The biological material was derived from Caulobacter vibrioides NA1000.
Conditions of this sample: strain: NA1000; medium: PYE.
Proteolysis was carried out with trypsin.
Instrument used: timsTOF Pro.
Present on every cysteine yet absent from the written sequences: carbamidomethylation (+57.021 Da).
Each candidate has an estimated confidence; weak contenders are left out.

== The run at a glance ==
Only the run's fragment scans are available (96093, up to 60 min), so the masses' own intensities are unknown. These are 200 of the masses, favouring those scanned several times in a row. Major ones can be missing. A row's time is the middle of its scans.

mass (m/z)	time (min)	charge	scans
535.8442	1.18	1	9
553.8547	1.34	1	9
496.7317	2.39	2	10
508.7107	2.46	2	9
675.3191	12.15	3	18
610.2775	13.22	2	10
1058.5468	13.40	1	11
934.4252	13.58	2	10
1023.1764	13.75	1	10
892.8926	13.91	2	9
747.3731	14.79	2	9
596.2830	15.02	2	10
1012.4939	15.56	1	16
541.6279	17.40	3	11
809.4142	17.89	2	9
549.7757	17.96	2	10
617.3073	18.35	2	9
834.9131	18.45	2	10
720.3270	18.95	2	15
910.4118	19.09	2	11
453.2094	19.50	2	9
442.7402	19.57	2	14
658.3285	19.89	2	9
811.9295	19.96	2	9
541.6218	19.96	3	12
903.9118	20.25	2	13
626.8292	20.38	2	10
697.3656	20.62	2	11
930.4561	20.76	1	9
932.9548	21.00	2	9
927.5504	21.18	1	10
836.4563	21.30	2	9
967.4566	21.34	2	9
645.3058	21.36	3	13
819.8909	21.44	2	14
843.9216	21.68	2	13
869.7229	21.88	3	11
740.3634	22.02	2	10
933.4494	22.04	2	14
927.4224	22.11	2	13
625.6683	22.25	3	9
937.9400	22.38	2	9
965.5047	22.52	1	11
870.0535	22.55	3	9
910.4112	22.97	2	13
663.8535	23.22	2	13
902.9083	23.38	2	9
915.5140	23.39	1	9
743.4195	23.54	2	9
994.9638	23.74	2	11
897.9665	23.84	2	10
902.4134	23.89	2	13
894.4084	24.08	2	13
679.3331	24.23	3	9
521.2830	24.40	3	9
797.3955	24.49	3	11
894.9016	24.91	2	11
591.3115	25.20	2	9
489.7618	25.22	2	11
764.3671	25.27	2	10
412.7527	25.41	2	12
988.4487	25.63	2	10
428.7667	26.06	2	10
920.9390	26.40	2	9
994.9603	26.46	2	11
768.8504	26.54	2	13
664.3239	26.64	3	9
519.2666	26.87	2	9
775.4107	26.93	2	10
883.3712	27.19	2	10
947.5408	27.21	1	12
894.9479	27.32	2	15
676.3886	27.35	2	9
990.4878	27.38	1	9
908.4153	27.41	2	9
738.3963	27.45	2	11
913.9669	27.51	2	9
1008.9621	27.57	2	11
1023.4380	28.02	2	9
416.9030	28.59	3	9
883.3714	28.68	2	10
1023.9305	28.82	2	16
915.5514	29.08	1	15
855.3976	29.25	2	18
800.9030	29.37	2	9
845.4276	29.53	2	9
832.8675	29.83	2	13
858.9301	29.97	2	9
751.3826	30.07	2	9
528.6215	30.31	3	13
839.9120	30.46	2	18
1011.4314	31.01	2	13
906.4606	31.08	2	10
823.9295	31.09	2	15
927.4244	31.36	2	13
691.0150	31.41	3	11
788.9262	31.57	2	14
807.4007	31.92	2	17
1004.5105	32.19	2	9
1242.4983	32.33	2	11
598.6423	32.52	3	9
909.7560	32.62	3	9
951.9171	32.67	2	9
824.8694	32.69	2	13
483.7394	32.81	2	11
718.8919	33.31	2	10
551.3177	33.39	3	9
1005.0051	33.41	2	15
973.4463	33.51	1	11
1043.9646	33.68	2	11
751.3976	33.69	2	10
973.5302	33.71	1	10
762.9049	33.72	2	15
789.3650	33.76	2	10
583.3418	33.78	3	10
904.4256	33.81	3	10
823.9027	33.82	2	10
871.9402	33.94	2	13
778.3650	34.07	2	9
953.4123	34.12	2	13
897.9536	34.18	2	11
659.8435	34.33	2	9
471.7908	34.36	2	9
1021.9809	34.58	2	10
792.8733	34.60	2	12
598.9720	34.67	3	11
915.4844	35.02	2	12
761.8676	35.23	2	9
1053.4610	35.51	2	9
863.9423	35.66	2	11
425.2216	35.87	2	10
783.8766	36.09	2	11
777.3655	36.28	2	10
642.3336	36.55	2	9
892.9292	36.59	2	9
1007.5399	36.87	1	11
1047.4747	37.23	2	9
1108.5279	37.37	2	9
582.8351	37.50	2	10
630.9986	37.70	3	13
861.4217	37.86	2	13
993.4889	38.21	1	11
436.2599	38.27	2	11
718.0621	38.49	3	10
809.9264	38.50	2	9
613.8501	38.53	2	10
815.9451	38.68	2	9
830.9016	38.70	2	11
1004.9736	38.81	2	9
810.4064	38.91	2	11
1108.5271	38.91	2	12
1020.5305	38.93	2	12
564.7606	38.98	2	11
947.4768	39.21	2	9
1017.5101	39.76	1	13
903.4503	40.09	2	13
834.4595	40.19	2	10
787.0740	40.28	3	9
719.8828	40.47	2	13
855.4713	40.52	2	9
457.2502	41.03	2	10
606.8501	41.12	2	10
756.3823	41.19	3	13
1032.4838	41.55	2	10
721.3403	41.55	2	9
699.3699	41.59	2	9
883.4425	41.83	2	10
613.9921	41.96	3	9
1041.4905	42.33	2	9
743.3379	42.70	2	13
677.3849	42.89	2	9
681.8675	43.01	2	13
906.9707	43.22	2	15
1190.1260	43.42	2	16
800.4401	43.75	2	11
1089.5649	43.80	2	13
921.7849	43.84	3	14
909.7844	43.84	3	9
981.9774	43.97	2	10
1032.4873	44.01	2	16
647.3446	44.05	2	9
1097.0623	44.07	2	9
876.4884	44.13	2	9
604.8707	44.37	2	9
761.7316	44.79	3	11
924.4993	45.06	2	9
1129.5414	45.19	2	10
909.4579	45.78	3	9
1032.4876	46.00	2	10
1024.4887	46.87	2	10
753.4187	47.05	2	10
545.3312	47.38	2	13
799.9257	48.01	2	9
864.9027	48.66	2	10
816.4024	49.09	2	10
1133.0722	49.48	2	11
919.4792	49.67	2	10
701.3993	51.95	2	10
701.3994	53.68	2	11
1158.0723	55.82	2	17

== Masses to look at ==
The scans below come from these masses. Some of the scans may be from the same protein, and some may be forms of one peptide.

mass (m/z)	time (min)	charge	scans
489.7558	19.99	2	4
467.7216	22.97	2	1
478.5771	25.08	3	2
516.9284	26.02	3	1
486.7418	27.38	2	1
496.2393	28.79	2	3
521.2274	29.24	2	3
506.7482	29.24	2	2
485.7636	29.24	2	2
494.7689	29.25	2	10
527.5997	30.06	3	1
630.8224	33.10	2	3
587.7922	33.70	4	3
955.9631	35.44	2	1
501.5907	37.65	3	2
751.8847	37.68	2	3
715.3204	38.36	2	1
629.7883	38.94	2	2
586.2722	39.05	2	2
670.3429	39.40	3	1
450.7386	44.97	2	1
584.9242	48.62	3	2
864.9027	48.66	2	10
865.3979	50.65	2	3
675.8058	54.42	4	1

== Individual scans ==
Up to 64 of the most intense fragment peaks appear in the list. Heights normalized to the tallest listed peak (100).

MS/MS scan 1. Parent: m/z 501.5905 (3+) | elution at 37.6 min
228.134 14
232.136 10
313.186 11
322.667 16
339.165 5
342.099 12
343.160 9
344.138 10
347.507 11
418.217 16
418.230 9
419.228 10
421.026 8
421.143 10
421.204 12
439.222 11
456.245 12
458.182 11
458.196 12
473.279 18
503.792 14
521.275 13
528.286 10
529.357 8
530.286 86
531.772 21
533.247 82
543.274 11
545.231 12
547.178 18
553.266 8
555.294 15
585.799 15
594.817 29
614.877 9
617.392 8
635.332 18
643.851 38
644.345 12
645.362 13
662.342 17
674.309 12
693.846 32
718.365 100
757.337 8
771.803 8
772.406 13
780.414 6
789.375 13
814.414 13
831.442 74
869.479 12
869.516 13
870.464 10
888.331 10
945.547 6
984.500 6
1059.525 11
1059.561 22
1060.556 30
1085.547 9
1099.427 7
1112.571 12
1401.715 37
Peak annotations:
mz,ion
418.217,y3
533.247,y4
718.365,y6
831.442,y7
1059.561,y9
530.286,y9^2
643.851,y11^2
1401.715,y12
1085.547,b10
543.274,b10^2
322.667,y5-NH3^2
814.414,y7-NH3
521.275,y9-H2O^2
585.799,y10-NH3^2
635.332,y11-NH3^2
228.134,internal VQ
343.160,internal DVQ
456.245,internal VQDI
Peptide: TDVQDIIGKDWGR
Conf.: 99%
Source protein: TonB-dependent outer membrane receptor ChvT (chvT, A0A0H3CCA6)

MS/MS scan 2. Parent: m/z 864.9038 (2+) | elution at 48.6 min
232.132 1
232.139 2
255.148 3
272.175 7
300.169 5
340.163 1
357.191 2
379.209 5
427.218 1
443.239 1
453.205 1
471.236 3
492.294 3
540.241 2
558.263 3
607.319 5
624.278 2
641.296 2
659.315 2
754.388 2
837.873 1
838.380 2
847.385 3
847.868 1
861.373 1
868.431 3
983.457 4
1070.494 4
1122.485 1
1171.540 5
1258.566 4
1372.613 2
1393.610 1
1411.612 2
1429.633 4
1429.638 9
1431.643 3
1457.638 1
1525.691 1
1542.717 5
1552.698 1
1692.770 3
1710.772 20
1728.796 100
Peak annotations:
mz,ion
232.139,y2
379.209,y3
492.294,y4
607.319,y5
754.388,y6
868.431,y7
983.457,y8
1070.494,y9
1171.540,y10
1258.566,y11
1372.613,y12
1429.633,y13
1542.717,y14
300.169,b2
357.191,b3
471.236,b4
558.263,b5
659.315,b6
861.373,b8
1122.485,b10
1411.612,y13-H2O
1525.691,y14-NH3
272.175,a2
443.239,a4
1728.796,parent
Peptide: WLGNSTSDNFDLFGR
Conf.: 99%
Source protein: TonB-dependent outer membrane receptor ChvT (chvT, A0A0H3CCA6)

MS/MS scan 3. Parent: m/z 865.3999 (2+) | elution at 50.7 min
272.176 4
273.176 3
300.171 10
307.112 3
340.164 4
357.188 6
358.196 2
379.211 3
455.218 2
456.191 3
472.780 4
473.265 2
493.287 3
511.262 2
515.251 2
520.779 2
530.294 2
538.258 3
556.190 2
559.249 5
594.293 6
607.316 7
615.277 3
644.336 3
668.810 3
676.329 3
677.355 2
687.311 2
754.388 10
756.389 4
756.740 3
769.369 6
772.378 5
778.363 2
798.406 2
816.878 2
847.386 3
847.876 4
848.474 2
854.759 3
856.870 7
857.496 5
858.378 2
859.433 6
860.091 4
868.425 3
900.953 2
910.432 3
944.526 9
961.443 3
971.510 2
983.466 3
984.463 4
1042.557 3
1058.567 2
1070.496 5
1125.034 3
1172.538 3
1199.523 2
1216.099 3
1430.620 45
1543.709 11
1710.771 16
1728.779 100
Relative to scan 2, this peptide measures about 0.99 Da heavier. The peaks in common include that scan's b2, b3, y3, y5, y6, y7, y8 and y9. Shifted by that mass: that scan's b5 to 559.249, y13 to 1430.620, y14 to 1543.709.
Peak annotations:
mz,ion
379.211,y3
607.316,y5
754.388,y6
868.425,y7
983.466,y8
1070.496,y9
687.311,y12^2
1430.620,y13
1543.709,y14
300.171,b2
357.188,b3
559.249,b5
272.176,a2
856.870,parent-NH3^2
Peptide: WLGN[Deamidated]STSDNFDLFGR
Conf.: 95%
Source protein: TonB-dependent outer membrane receptor ChvT (chvT, A0A0H3CCA6)

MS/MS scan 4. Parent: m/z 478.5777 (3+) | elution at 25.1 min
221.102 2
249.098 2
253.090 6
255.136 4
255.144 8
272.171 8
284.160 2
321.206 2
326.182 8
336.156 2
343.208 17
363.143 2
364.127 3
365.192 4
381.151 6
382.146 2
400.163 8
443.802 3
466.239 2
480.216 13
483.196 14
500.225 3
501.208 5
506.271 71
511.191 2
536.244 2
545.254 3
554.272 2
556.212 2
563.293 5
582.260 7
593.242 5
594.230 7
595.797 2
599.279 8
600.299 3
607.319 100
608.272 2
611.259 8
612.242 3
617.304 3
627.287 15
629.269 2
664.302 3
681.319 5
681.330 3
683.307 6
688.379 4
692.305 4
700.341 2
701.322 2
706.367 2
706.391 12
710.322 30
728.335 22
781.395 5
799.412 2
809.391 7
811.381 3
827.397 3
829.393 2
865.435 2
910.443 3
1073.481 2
Peak annotations:
mz,ion
272.171,y2
343.208,y3
506.271,y4
607.319,y5
706.391,y6
365.192,b3
480.216,b4
627.287,b5
728.335,b6
827.397,b7
255.144,y2-NH3
326.182,y3-NH3
688.379,y6-H2O
710.322,b6-H2O
809.391,b7-H2O
910.443,b8-H2O
700.341,a6
799.412,a7
253.090,internal HD
336.156,internal TYA
381.151,internal QHD
400.163,internal HDF
501.208,internal HDFT
Peptide: VQHDFTVTYAPR
Conf.: 99%
Source protein: TonB-dependent outer membrane receptor ChvT (chvT, A0A0H3CCA6)

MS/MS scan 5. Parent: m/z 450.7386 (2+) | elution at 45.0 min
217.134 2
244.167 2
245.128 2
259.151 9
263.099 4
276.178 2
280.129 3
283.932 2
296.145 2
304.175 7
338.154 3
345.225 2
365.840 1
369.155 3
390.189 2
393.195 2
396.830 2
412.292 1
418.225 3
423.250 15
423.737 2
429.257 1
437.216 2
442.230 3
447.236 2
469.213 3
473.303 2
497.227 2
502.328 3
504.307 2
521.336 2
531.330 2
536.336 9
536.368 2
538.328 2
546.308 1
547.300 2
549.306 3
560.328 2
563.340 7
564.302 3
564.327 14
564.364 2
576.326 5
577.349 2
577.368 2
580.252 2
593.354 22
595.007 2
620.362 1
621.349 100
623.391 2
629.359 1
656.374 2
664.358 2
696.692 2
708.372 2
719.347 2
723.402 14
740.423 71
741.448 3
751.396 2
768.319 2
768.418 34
Peak annotations:
mz,ion
280.129,y2
304.175,b2
564.327,b4
621.349,b5
768.418,b6
263.099,y2-NH3
547.300,b4-NH3
751.396,b6-NH3
276.178,a2
423.250,a3
536.336,a4
593.354,a5
740.423,a6
442.230,parent-NH3^2
Peptide: RFFLGFN
Conf.: 85%
Source protein: TonB-dependent outer membrane receptor ChvT (chvT, A0A0H3CCA6)

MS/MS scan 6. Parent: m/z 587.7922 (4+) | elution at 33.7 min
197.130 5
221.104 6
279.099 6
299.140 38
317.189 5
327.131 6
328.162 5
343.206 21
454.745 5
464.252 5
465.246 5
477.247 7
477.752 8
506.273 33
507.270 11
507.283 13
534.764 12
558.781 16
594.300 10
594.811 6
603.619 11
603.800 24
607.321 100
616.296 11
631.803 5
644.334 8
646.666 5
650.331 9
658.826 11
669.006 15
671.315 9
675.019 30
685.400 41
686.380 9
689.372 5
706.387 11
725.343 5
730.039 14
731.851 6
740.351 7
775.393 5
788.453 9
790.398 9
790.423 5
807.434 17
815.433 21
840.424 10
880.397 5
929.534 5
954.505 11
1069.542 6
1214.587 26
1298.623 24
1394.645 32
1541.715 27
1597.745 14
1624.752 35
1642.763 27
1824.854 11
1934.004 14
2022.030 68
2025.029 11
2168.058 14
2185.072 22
Compared with scan 4, this peptide measures about 914.43 Da heavier. Shared peaks include scan 4's y3, y4, y5 and y6. Shifted by that mass: scan 4's b4 to 1394.645 (b11 here), b5 to 1541.715 (b12 here), b6 to 1642.763 (b13 here).
Peak annotations:
mz,ion
343.206,y3
506.273,y4
607.321,y5
706.387,y6
807.434,y7
954.505,y8
477.752,y8^2
1069.542,y9
603.800,y10^2
2022.030,y17
2185.072,y18
327.131,b2
671.315,b5
1394.645,b11
1541.715,b12
1642.763,b13
725.343,b18^3
689.372,y6-NH3
790.398,y7-NH3
658.826,y11-H2O^2
2168.058,y18-NH3
631.803,b10-NH3^2
1624.752,b13-H2O
1824.854,b15-H2O
299.140,a2
Peptide: YYSTRPFVQHDFTVTYAPR
Conf.: 99%
Source protein: TonB-dependent outer membrane receptor ChvT (chvT, A0A0H3CCA6)

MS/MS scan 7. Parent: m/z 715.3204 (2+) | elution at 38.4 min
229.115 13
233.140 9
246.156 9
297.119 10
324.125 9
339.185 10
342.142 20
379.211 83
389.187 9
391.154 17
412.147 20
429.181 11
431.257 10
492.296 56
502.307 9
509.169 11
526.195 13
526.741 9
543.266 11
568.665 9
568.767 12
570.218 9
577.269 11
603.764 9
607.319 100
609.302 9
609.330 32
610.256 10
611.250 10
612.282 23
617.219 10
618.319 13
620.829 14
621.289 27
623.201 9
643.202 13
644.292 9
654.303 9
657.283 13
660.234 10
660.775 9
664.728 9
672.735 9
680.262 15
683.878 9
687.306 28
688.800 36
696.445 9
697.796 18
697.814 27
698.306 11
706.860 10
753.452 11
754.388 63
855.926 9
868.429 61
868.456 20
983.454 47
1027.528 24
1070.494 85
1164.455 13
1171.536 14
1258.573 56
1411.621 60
Relative to scan 2, this peptide measures about 299.17 Da lighter. Recurring here: that scan's y4, y5, y6, y7, y8, y9, y10 and y11.
Peak annotations:
mz,ion
379.211,y3
492.296,y4
607.319,y5
754.388,y6
868.429,y7
983.454,y8
1070.494,y9
1171.536,y10
1258.573,y11
526.741,y9-H2O^2
577.269,y10-H2O^2
342.142,b4-H2O
429.181,b5-H2O
Peptide: GNSTSDNFDLFGR
Conf.: 99%
Source protein: TonB-dependent outer membrane receptor ChvT (chvT, A0A0H3CCA6)

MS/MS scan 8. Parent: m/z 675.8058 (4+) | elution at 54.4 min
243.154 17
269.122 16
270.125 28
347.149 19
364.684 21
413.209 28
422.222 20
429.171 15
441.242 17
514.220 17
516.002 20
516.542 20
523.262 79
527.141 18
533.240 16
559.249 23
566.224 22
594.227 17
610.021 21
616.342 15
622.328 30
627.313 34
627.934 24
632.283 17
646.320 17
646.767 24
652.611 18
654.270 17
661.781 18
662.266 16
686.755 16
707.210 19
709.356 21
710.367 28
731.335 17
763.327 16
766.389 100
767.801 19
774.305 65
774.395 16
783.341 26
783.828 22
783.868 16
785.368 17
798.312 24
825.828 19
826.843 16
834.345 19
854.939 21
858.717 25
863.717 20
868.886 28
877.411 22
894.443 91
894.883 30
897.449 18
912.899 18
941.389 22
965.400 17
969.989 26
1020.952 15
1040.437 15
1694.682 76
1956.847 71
Peak annotations:
mz,ion
523.262,y4
622.328,y5
709.356,y6
766.389,y7
894.443,y8
661.781,y11^2
783.828,y13^2
877.411,y8-NH3
627.313,b8-H2O
Peptide: IGGTASGTTPAYGMIDFIQGSVNYAR with an iron(III) ion in place of three protons (+52.911 Da); the site is not settled
Conf.: 40%
Source protein: TonB-dependent outer membrane receptor ChvT (chvT, A0A0H3CCA6), if the peptide is right

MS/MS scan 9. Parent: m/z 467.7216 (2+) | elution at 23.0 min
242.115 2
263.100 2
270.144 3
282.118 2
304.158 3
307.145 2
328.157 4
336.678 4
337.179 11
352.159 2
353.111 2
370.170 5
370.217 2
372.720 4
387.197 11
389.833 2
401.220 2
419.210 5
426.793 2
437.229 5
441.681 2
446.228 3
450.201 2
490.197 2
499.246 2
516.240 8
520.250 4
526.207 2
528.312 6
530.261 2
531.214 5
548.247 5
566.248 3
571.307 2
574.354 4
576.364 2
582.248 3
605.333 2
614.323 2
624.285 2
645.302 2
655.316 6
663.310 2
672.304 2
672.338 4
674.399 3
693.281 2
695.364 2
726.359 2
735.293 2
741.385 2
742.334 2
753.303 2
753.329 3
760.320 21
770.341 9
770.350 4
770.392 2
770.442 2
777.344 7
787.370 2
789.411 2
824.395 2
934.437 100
Peak annotations:
mz,ion
387.197,y3
516.240,y4
672.338,y5
336.678,y5^2
787.370,y6
263.100,b2
419.210,b3
548.247,b4
645.302,b5
760.320,b6
370.170,y3-NH3
655.316,y5-NH3
328.157,y5-NH3^2
770.341,y6-NH3
531.214,b4-NH3
520.250,a4
934.437,parent
Peptide: FDREPDR
Conf.: 99%
Source protein: TonB-dependent outer membrane receptor ChvT (chvT, A0A0H3CCA6)

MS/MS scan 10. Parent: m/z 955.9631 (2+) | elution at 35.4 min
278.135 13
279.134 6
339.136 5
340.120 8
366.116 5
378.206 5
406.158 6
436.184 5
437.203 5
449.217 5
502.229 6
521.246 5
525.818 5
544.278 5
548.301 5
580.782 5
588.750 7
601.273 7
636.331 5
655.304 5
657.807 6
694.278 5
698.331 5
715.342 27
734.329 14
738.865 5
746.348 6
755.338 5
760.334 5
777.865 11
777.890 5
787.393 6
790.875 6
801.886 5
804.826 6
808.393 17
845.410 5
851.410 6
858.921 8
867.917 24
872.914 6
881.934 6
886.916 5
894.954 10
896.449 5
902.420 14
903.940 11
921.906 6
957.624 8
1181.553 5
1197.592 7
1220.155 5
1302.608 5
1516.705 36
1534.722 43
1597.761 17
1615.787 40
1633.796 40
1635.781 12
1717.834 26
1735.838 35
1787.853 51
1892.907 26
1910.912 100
Peak annotations:
mz,ion
278.135,y3
777.890,y14^2
601.273,b6
1197.592,b11
1534.722,b14
1633.796,b15
867.917,b16^2
715.342,b13-H2O^2
1516.705,b14-H2O
1615.787,b15-H2O
808.393,b15-H2O^2
858.921,b16-H2O^2
1787.853,b17-H2O
1910.912,parent
437.203,internal SYSV
Peptide: NAGNPFLKPEESYSVTAS
Conf.: 70%
Source protein: TonB-dependent outer membrane receptor ChvT (chvT, A0A0H3CCA6), if the peptide is right

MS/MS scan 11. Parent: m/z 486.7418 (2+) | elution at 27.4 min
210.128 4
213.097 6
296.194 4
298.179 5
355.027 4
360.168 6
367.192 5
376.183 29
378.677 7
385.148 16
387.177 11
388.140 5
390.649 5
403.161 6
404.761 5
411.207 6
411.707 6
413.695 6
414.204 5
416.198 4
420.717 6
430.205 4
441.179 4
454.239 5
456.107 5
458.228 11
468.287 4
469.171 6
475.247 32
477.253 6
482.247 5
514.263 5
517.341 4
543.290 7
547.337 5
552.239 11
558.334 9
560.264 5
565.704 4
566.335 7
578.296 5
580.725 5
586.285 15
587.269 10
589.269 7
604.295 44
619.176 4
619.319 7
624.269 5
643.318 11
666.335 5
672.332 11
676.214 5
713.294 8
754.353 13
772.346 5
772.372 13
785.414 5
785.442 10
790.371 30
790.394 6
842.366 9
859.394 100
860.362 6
Peak annotations:
mz,ion
376.183,y3
475.247,y4
604.295,y5
790.371,y6
859.394,y7
430.205,y7^2
458.228,y4-NH3
586.285,y5-H2O
587.269,y5-NH3
772.372,y6-H2O
387.177,y6-NH3^2
842.366,y7-NH3
385.148,internal S[Dehydrated]WE
Peptide: LS[Dehydrated]WEVNDK
Conf.: 80%
Close rivals: LSWE[Dehydrated]VNDK (10%)
Too few site-determining ions to place the modification firmly.
Source protein: TonB-dependent outer membrane receptor ChvT (chvT, A0A0H3CCA6)

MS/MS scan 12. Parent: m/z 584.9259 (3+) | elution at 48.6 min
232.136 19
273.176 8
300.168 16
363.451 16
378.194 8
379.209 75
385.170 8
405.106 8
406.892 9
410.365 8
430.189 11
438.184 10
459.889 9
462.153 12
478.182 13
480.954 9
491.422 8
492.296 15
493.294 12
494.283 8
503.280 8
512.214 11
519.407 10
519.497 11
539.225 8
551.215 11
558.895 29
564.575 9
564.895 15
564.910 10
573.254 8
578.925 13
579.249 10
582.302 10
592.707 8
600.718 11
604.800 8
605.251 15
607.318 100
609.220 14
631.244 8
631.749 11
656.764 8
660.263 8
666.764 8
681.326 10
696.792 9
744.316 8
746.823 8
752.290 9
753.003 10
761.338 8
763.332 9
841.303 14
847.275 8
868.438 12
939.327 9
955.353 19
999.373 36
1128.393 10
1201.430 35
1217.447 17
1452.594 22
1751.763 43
Against scan 2, this peptide measures about 23.96 Da heavier. Recurring here: scan 2's b2, y2, y3, y4, y5 and y7.
Peak annotations:
mz,ion
232.136,y2
379.209,y3
492.296,y4
607.318,y5
868.438,y7
300.168,b2
999.373,b9
539.225,y9-NH3^2
578.925,parent-H2O^3
579.249,parent-NH3^3
Peptide: WLGNSTSDNFDLFGR with an aluminium ion in place of three protons (+23.958 Da) (unlocalised)
Conf.: 90%
Source protein: TonB-dependent outer membrane receptor ChvT (chvT, A0A0H3CCA6)

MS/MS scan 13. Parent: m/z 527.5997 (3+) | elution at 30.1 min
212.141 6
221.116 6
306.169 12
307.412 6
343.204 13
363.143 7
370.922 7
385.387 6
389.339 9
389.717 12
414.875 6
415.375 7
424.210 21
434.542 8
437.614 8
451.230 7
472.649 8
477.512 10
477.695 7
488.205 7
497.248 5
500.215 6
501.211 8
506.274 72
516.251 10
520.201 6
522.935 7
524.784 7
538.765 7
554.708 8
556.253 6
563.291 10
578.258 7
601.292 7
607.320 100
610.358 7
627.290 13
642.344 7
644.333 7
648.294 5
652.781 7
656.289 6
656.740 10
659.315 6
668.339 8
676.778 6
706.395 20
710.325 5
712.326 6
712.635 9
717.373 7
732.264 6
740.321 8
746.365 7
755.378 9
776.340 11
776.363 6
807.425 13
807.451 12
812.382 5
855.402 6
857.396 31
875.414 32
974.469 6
Relative to scan 4, this peptide measures about 147.07 Da heavier. Shared peaks include scan 4's y3, y4, y5 and y6. Moved by the same mass: that scan's b4 to 627.290 (b5 here), b6 to 875.414 (b7 here), b7 to 974.469 (b8 here).
Peak annotations:
mz,ion
343.204,y3
506.274,y4
607.320,y5
706.395,y6
807.425,y7
717.373,y12^2
627.290,b5
875.414,b7
974.469,b8
659.315,y11-NH3^2
857.396,b7-H2O
501.211,internal HDFT
Peptide: FVQHDFTVTYAPR
Conf.: 99%
Source protein: TonB-dependent outer membrane receptor ChvT (chvT, A0A0H3CCA6)

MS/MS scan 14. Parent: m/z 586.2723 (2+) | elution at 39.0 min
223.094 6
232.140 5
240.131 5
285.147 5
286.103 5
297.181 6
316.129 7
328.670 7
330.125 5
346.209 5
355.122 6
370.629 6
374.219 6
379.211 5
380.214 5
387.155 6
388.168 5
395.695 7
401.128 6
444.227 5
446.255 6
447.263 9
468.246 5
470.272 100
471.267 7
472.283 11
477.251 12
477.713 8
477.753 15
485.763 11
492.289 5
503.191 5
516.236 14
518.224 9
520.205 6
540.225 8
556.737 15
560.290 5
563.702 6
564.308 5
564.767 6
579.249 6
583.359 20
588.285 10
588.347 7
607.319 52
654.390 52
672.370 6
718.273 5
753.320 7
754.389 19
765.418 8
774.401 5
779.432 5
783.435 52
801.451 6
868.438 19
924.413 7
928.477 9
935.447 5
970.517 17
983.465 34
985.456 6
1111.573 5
Compared with scan 7, this peptide measures about 258.10 Da lighter. Recurring here: that scan's y3, y4, y5, y6, y7 and y8.
Peak annotations:
mz,ion
232.140,y2
379.211,y3
492.289,y4
607.319,y5
754.389,y6
868.438,y7
983.465,y8
286.103,b3-H2O
401.128,b4-NH3
Peptide: TSDNFDLFGR
Conf.: 99%
Source protein: TonB-dependent outer membrane receptor ChvT (chvT, A0A0H3CCA6)

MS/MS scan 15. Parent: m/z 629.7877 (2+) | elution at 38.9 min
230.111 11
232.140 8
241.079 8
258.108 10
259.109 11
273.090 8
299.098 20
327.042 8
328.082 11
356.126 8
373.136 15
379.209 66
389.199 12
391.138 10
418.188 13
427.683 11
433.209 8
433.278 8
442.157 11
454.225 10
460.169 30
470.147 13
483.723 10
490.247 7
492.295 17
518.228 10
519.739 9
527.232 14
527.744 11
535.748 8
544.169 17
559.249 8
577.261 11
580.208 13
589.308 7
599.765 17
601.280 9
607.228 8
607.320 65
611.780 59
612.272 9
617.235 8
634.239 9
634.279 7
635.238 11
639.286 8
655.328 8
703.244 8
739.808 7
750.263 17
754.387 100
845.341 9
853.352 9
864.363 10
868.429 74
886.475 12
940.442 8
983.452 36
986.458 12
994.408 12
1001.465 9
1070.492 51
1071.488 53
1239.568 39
Relative to scan 14, the neutral mass is about 87.03 Da heavier. The peaks in common include scan 14's y2, y3, y4, y5, y6, y7 and y8.
Peak annotations:
mz,ion
232.140,y2
379.209,y3
492.295,y4
607.320,y5
754.387,y6
868.429,y7
983.452,y8
1070.492,y9
535.748,y9^2
589.308,y5-H2O
483.723,y8-NH3^2
527.232,y9-NH3^2
577.261,y10-H2O^2
258.108,b3-H2O
373.136,b4-H2O
634.239,b6-H2O
635.238,b6-NH3
750.263,b7-NH3
433.209,internal DLFG
1071.488,y9 13C
Peptide: STSDNFDLFGR
Conf.: 99%
Source protein: TonB-dependent outer membrane receptor ChvT (chvT, A0A0H3CCA6)

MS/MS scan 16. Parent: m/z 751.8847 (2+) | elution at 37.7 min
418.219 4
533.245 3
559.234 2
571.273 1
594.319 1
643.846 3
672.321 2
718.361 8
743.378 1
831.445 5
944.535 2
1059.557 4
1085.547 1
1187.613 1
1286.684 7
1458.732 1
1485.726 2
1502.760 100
The same neutral mass as scan 1, in a different charge state and at about the same time. Shared peaks include scan 1's b10, y3, y4, y6, y7, y9 and y11^2.
Peak annotations:
mz,ion
418.219,y3
533.245,y4
718.361,y6
831.445,y7
944.535,y8
1059.557,y9
1187.613,y10
594.319,y10^2
1286.684,y11
643.846,y11^2
559.234,b5
672.321,b6
1085.547,b10
743.378,parent-NH3^2
1502.760,parent
Peptide: TDVQDIIGKDWGR
Conf.: 99%
Source protein: TonB-dependent outer membrane receptor ChvT (chvT, A0A0H3CCA6)

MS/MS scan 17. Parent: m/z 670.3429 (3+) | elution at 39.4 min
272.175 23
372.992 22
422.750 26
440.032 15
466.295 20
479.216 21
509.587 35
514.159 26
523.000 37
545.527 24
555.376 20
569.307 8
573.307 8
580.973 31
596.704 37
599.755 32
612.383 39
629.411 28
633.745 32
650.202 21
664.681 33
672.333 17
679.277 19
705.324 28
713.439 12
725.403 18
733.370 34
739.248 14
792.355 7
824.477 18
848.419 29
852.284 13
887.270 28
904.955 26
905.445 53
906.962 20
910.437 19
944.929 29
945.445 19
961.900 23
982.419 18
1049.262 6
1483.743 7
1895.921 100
Peak annotations:
mz,ion
272.175,y2
612.383,y6
713.439,y7
1483.743,y13
904.955,y16^2
1895.921,y17
792.355,b7
905.445,b8
824.477,y8-H2O
733.370,y13-H2O^2
Peptide: ISNPNEHIDFETGLGLPR
Conf.: 85%
Source protein: TonB-dependent outer membrane receptor ChvT (chvT, A0A0H3CCA6)

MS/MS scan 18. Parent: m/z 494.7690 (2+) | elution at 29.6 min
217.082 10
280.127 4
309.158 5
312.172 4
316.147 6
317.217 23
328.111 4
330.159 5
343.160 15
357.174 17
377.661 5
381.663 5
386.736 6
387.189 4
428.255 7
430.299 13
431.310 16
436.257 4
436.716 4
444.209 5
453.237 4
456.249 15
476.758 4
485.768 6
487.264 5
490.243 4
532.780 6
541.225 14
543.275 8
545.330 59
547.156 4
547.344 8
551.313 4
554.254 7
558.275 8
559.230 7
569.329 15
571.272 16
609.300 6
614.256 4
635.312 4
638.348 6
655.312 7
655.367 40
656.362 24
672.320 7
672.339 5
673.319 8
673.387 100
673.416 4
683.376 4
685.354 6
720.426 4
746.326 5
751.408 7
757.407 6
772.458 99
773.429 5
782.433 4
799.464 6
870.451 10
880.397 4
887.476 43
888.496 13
Against scan 1, this peptide measures about 514.23 Da lighter. Shifted by that mass, divided by the ion's charge: that scan's y7 to 317.217 (y3 here), y9 to 545.330 (y5 here), y11^2 to 386.736 (y7^2 here), y12 to 887.476 (y8 here).
Peak annotations:
mz,ion
317.217,y3
430.299,y4
545.330,y5
673.387,y6
772.458,y7
386.736,y7^2
887.476,y8
217.082,b2
316.147,b3
444.209,b4
559.230,b5
672.320,b6
655.367,y6-H2O
656.362,y6-NH3
870.451,y8-NH3
541.225,b5-H2O
485.768,parent-H2O^2
343.160,internal DVQ
357.174,internal QDI
Peptide: TDVQDIIGK
Conf.: 99%
Source protein: TonB-dependent outer membrane receptor ChvT (chvT, A0A0H3CCA6)

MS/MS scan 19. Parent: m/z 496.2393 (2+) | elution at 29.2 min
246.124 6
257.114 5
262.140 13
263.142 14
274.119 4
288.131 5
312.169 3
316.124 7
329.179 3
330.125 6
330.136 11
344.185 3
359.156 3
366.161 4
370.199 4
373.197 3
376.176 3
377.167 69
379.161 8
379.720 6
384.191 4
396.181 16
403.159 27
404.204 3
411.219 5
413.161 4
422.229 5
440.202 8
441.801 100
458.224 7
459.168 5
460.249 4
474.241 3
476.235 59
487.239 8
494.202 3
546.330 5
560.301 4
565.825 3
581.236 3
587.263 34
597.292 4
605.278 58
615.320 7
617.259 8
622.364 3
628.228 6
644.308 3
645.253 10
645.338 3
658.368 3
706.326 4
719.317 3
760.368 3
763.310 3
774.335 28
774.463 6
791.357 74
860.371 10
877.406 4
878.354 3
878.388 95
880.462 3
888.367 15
Peak annotations:
mz,ion
262.140,y2
377.167,y3
476.235,y4
605.278,y5
791.357,y6
396.181,y6^2
878.388,y7
359.156,y3-H2O
458.224,y4-H2O
587.263,y5-H2O
774.335,y6-NH3
860.371,y7-H2O
487.239,parent-H2O^2
246.124,internal SW-CO
274.119,internal SW
403.159,internal SWE
Peptide: LSWEVN[Deamidated]DK
Conf.: 99%
Source protein: TonB-dependent outer membrane receptor ChvT (chvT, A0A0H3CCA6)

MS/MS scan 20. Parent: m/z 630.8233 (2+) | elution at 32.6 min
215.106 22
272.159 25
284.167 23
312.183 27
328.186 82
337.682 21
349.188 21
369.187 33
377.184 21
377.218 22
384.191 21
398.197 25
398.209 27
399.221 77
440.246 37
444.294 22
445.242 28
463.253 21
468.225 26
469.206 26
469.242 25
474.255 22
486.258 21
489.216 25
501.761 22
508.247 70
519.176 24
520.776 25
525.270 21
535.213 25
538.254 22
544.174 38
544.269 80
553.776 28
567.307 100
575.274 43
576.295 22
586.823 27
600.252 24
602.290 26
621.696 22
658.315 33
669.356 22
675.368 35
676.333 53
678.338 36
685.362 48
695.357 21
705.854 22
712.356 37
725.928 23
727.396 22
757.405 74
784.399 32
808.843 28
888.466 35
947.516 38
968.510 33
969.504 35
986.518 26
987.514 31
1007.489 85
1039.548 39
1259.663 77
Peak annotations:
mz,ion
575.274,y6
676.333,y7
215.106,b2
328.186,b3
399.221,b4
486.258,b5
757.405,b8
986.518,b10
658.315,y7-H2O
567.307,b6-H2O
968.510,b10-H2O
969.504,b10-NH3
1039.548,b11-H2O
272.159,internal IAS
987.514,b10 13C
Peptide: DVIASVTAQTAAN
Conf.: 99%
Source protein: TonB-dependent outer membrane receptor ChvT (chvT, A0A0H3CCA6)

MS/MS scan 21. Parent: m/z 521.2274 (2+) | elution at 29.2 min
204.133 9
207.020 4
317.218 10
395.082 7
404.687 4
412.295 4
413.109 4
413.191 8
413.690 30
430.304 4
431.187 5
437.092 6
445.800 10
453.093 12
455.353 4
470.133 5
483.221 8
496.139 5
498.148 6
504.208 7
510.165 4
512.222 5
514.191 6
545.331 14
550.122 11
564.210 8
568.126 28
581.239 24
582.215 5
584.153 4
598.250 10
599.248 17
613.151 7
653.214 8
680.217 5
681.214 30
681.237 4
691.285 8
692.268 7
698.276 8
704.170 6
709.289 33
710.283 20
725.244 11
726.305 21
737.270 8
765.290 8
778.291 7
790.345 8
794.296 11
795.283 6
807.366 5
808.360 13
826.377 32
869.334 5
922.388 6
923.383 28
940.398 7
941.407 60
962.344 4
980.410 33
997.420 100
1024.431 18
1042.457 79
Peak annotations:
mz,ion
204.133,y2
317.218,y3
430.304,y4
598.250,y5
726.305,y6
413.191,y7^2
940.398,y8
725.244,b6
412.295,y4-H2O
709.289,y6-NH3
807.366,y7-H2O
808.360,y7-NH3
922.388,y8-H2O
923.383,y8-NH3
512.222,parent-H2O^2
Peptide: TDVQDIIGK with an iron(III) ion in place of three protons (+52.911 Da); the site is not settled
Conf.: 40%
Source protein: TonB-dependent outer membrane receptor ChvT (chvT, A0A0H3CCA6), if the peptide is right

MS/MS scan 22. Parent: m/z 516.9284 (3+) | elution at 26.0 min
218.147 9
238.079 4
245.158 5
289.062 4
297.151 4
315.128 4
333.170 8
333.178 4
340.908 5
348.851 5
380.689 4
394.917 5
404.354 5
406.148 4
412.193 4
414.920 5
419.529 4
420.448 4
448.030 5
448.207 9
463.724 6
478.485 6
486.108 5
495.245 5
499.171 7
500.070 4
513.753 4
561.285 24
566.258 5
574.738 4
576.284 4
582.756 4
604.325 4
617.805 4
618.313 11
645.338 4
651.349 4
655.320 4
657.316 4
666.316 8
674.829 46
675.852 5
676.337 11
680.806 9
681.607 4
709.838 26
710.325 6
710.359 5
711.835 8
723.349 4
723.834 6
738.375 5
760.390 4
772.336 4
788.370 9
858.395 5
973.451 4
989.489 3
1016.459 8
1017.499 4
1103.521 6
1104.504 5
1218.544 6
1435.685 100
Peak annotations:
mz,ion
218.147,y2
333.178,y3
448.207,y4
561.285,y5
412.193,y7^2
617.805,y11^2
674.829,y12^2
1435.685,y13
666.316,b12^2
709.838,y13-NH3^2
297.151,b3-H2O
657.316,b12-H2O^2
Peptide: LSNGTRPFDIDDAK
Conf.: 99%
Source protein: TonB-dependent outer membrane receptor ChvT (chvT, A0A0H3CCA6)

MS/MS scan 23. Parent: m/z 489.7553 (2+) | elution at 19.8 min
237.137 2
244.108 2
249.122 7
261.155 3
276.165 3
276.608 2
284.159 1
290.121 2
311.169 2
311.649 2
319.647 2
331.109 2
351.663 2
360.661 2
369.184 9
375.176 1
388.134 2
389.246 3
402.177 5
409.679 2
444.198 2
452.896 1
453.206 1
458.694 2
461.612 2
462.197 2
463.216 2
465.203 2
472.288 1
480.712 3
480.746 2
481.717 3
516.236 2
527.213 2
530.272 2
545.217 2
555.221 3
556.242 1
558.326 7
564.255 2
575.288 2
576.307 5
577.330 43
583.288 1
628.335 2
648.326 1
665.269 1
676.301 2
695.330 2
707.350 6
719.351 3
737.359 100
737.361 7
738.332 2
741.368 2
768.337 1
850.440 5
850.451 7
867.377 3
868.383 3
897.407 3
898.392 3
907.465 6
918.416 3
Peak annotations:
mz,ion
276.165,y2
389.246,y3
577.330,y5
737.361,y6
369.184,y6^2
850.440,y7
907.465,y8
402.177,b4
472.288,y4-H2O
237.137,y4-NH3^2
719.351,y6-H2O
480.746,parent-H2O^2
462.197,internal ICST
Peptide: AGICSTITR
Conf.: 99%
Source protein: TonB-dependent outer membrane receptor ChvT (chvT, A0A0H3CCA6)

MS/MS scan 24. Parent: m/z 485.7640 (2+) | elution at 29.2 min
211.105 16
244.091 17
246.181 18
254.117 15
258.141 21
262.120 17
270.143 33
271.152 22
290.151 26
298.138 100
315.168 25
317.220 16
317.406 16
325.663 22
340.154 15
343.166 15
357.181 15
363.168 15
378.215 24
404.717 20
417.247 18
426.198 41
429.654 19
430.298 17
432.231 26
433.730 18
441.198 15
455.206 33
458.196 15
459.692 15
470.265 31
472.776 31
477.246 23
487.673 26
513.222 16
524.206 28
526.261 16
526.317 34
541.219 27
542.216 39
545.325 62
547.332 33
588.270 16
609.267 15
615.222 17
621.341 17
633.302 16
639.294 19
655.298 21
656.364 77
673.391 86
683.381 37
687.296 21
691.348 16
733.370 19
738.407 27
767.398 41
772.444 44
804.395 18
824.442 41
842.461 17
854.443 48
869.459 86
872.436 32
Relative to scan 18, this peptide measures about 18.01 Da lighter. The peaks in common include scan 18's y3, y4, y5, y6 and y7. Shifted by that mass: scan 18's b3 to 298.138, b4 to 426.198, b5 to 541.219, y8 to 869.459.
Peak annotations:
mz,ion
317.220,y3
430.298,y4
545.325,y5
673.391,y6
772.444,y7
869.459,y8
298.138,b3
426.198,b4
541.219,b5
767.398,b7
656.364,y6-NH3
378.215,y7-NH3^2
524.206,b5-NH3
270.143,a3
477.246,parent-NH3^2
Peptide: TD[Dehydrated]VQDIIGK
Conf.: 75%
Close rivals: T[Dehydrated]DVQDIIGK (15%)
Too few site-determining ions to place the modification firmly.
Source protein: TonB-dependent outer membrane receptor ChvT (chvT, A0A0H3CCA6)

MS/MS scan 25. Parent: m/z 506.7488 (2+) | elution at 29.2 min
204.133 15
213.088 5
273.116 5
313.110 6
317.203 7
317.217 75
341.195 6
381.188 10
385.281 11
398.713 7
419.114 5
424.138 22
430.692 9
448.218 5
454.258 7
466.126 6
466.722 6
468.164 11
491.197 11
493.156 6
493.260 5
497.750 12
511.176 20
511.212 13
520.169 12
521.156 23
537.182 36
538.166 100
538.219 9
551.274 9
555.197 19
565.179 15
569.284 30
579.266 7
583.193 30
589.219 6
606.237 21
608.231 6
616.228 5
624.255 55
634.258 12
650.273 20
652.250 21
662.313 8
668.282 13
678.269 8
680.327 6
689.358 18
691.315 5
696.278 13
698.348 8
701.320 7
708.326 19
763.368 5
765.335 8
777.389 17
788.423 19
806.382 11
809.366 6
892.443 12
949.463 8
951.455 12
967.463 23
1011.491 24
Compared with scan 18, this peptide measures about 23.96 Da heavier. Recurring here: scan 18's y3. Shifted by that mass: scan 18's b4 to 468.164, b5 to 583.193, b6 to 696.278.
Peak annotations:
mz,ion
204.133,y2
317.217,y3
468.164,b4
583.193,b5
696.278,b6
809.366,b7
565.179,b5-H2O
678.269,b6-H2O
555.197,a5
668.282,a6
497.750,parent-H2O^2
Peptide: TDVQDIIGK plus an aluminium ion in place of three protons (+23.958 Da), site not determined
Conf.: 90%
Source protein: TonB-dependent outer membrane receptor ChvT (chvT, A0A0H3CCA6)

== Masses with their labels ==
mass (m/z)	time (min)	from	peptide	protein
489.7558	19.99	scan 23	AGICSTITR	chvT
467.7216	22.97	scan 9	FDREPDR	chvT
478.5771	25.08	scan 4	VQHDFTVTYAPR	chvT
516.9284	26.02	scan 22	LSNGTRPFDIDDAK	chvT
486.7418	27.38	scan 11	LS[Dehydrated]WEVNDK (site uncertain)	chvT
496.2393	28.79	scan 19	LSWEVN[Deamidated]DK	chvT
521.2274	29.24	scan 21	TDVQDIIGK, carrying an iron(III) ion in place of three protons (+52.911 Da) at an undetermined site (only a guess)	chvT, if the peptide is right
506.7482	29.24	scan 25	TDVQDIIGK with an aluminium ion in place of three protons (+23.958 Da) (unlocalised)	chvT
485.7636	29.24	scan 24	TD[Dehydrated]VQDIIGK (site uncertain)	chvT
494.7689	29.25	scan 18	TDVQDIIGK	chvT
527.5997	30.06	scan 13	FVQHDFTVTYAPR	chvT
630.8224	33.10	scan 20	DVIASVTAQTAAN	chvT
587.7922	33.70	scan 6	YYSTRPFVQHDFTVTYAPR	chvT
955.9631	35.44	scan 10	NAGNPFLKPEESYSVTAS (uncertain)	chvT, if the peptide is right
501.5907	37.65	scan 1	TDVQDIIGKDWGR	chvT
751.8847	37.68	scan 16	TDVQDIIGKDWGR	chvT
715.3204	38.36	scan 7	GNSTSDNFDLFGR	chvT
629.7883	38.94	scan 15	STSDNFDLFGR	chvT
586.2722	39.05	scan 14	TSDNFDLFGR	chvT
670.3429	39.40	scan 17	ISNPNEHIDFETGLGLPR	chvT
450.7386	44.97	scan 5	RFFLGFN	chvT
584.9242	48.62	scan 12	WLGNSTSDNFDLFGR plus an aluminium ion in place of three protons (+23.958 Da), site not determined	chvT
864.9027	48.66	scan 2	WLGNSTSDNFDLFGR	chvT
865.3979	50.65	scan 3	WLGN[Deamidated]STSDNFDLFGR	chvT
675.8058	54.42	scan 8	IGGTASGTTPAYGMIDFIQGSVNYAR with an iron(III) ion in place of three protons (+52.911 Da); the site is not settled (only a guess)	chvT, if the peptide is right

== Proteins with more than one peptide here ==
- Scans 1, 2, 3, 4, 5, 6, 7, 9, 11, 12, 13, 14, 15, 16, 17, 18, 19, 20, 22, 23, 24 and 25: 16 peptides of TonB-dependent outer membrane receptor ChvT (chvT, A0A0H3CCA6). These scans cover residues 861-873, 883-891, 931-943, 962-979, 986-993, 1008-1021, 1031-1049 and 1062-1090 of its 1093 residues. Scans 8, 10 and 21 may belong here too.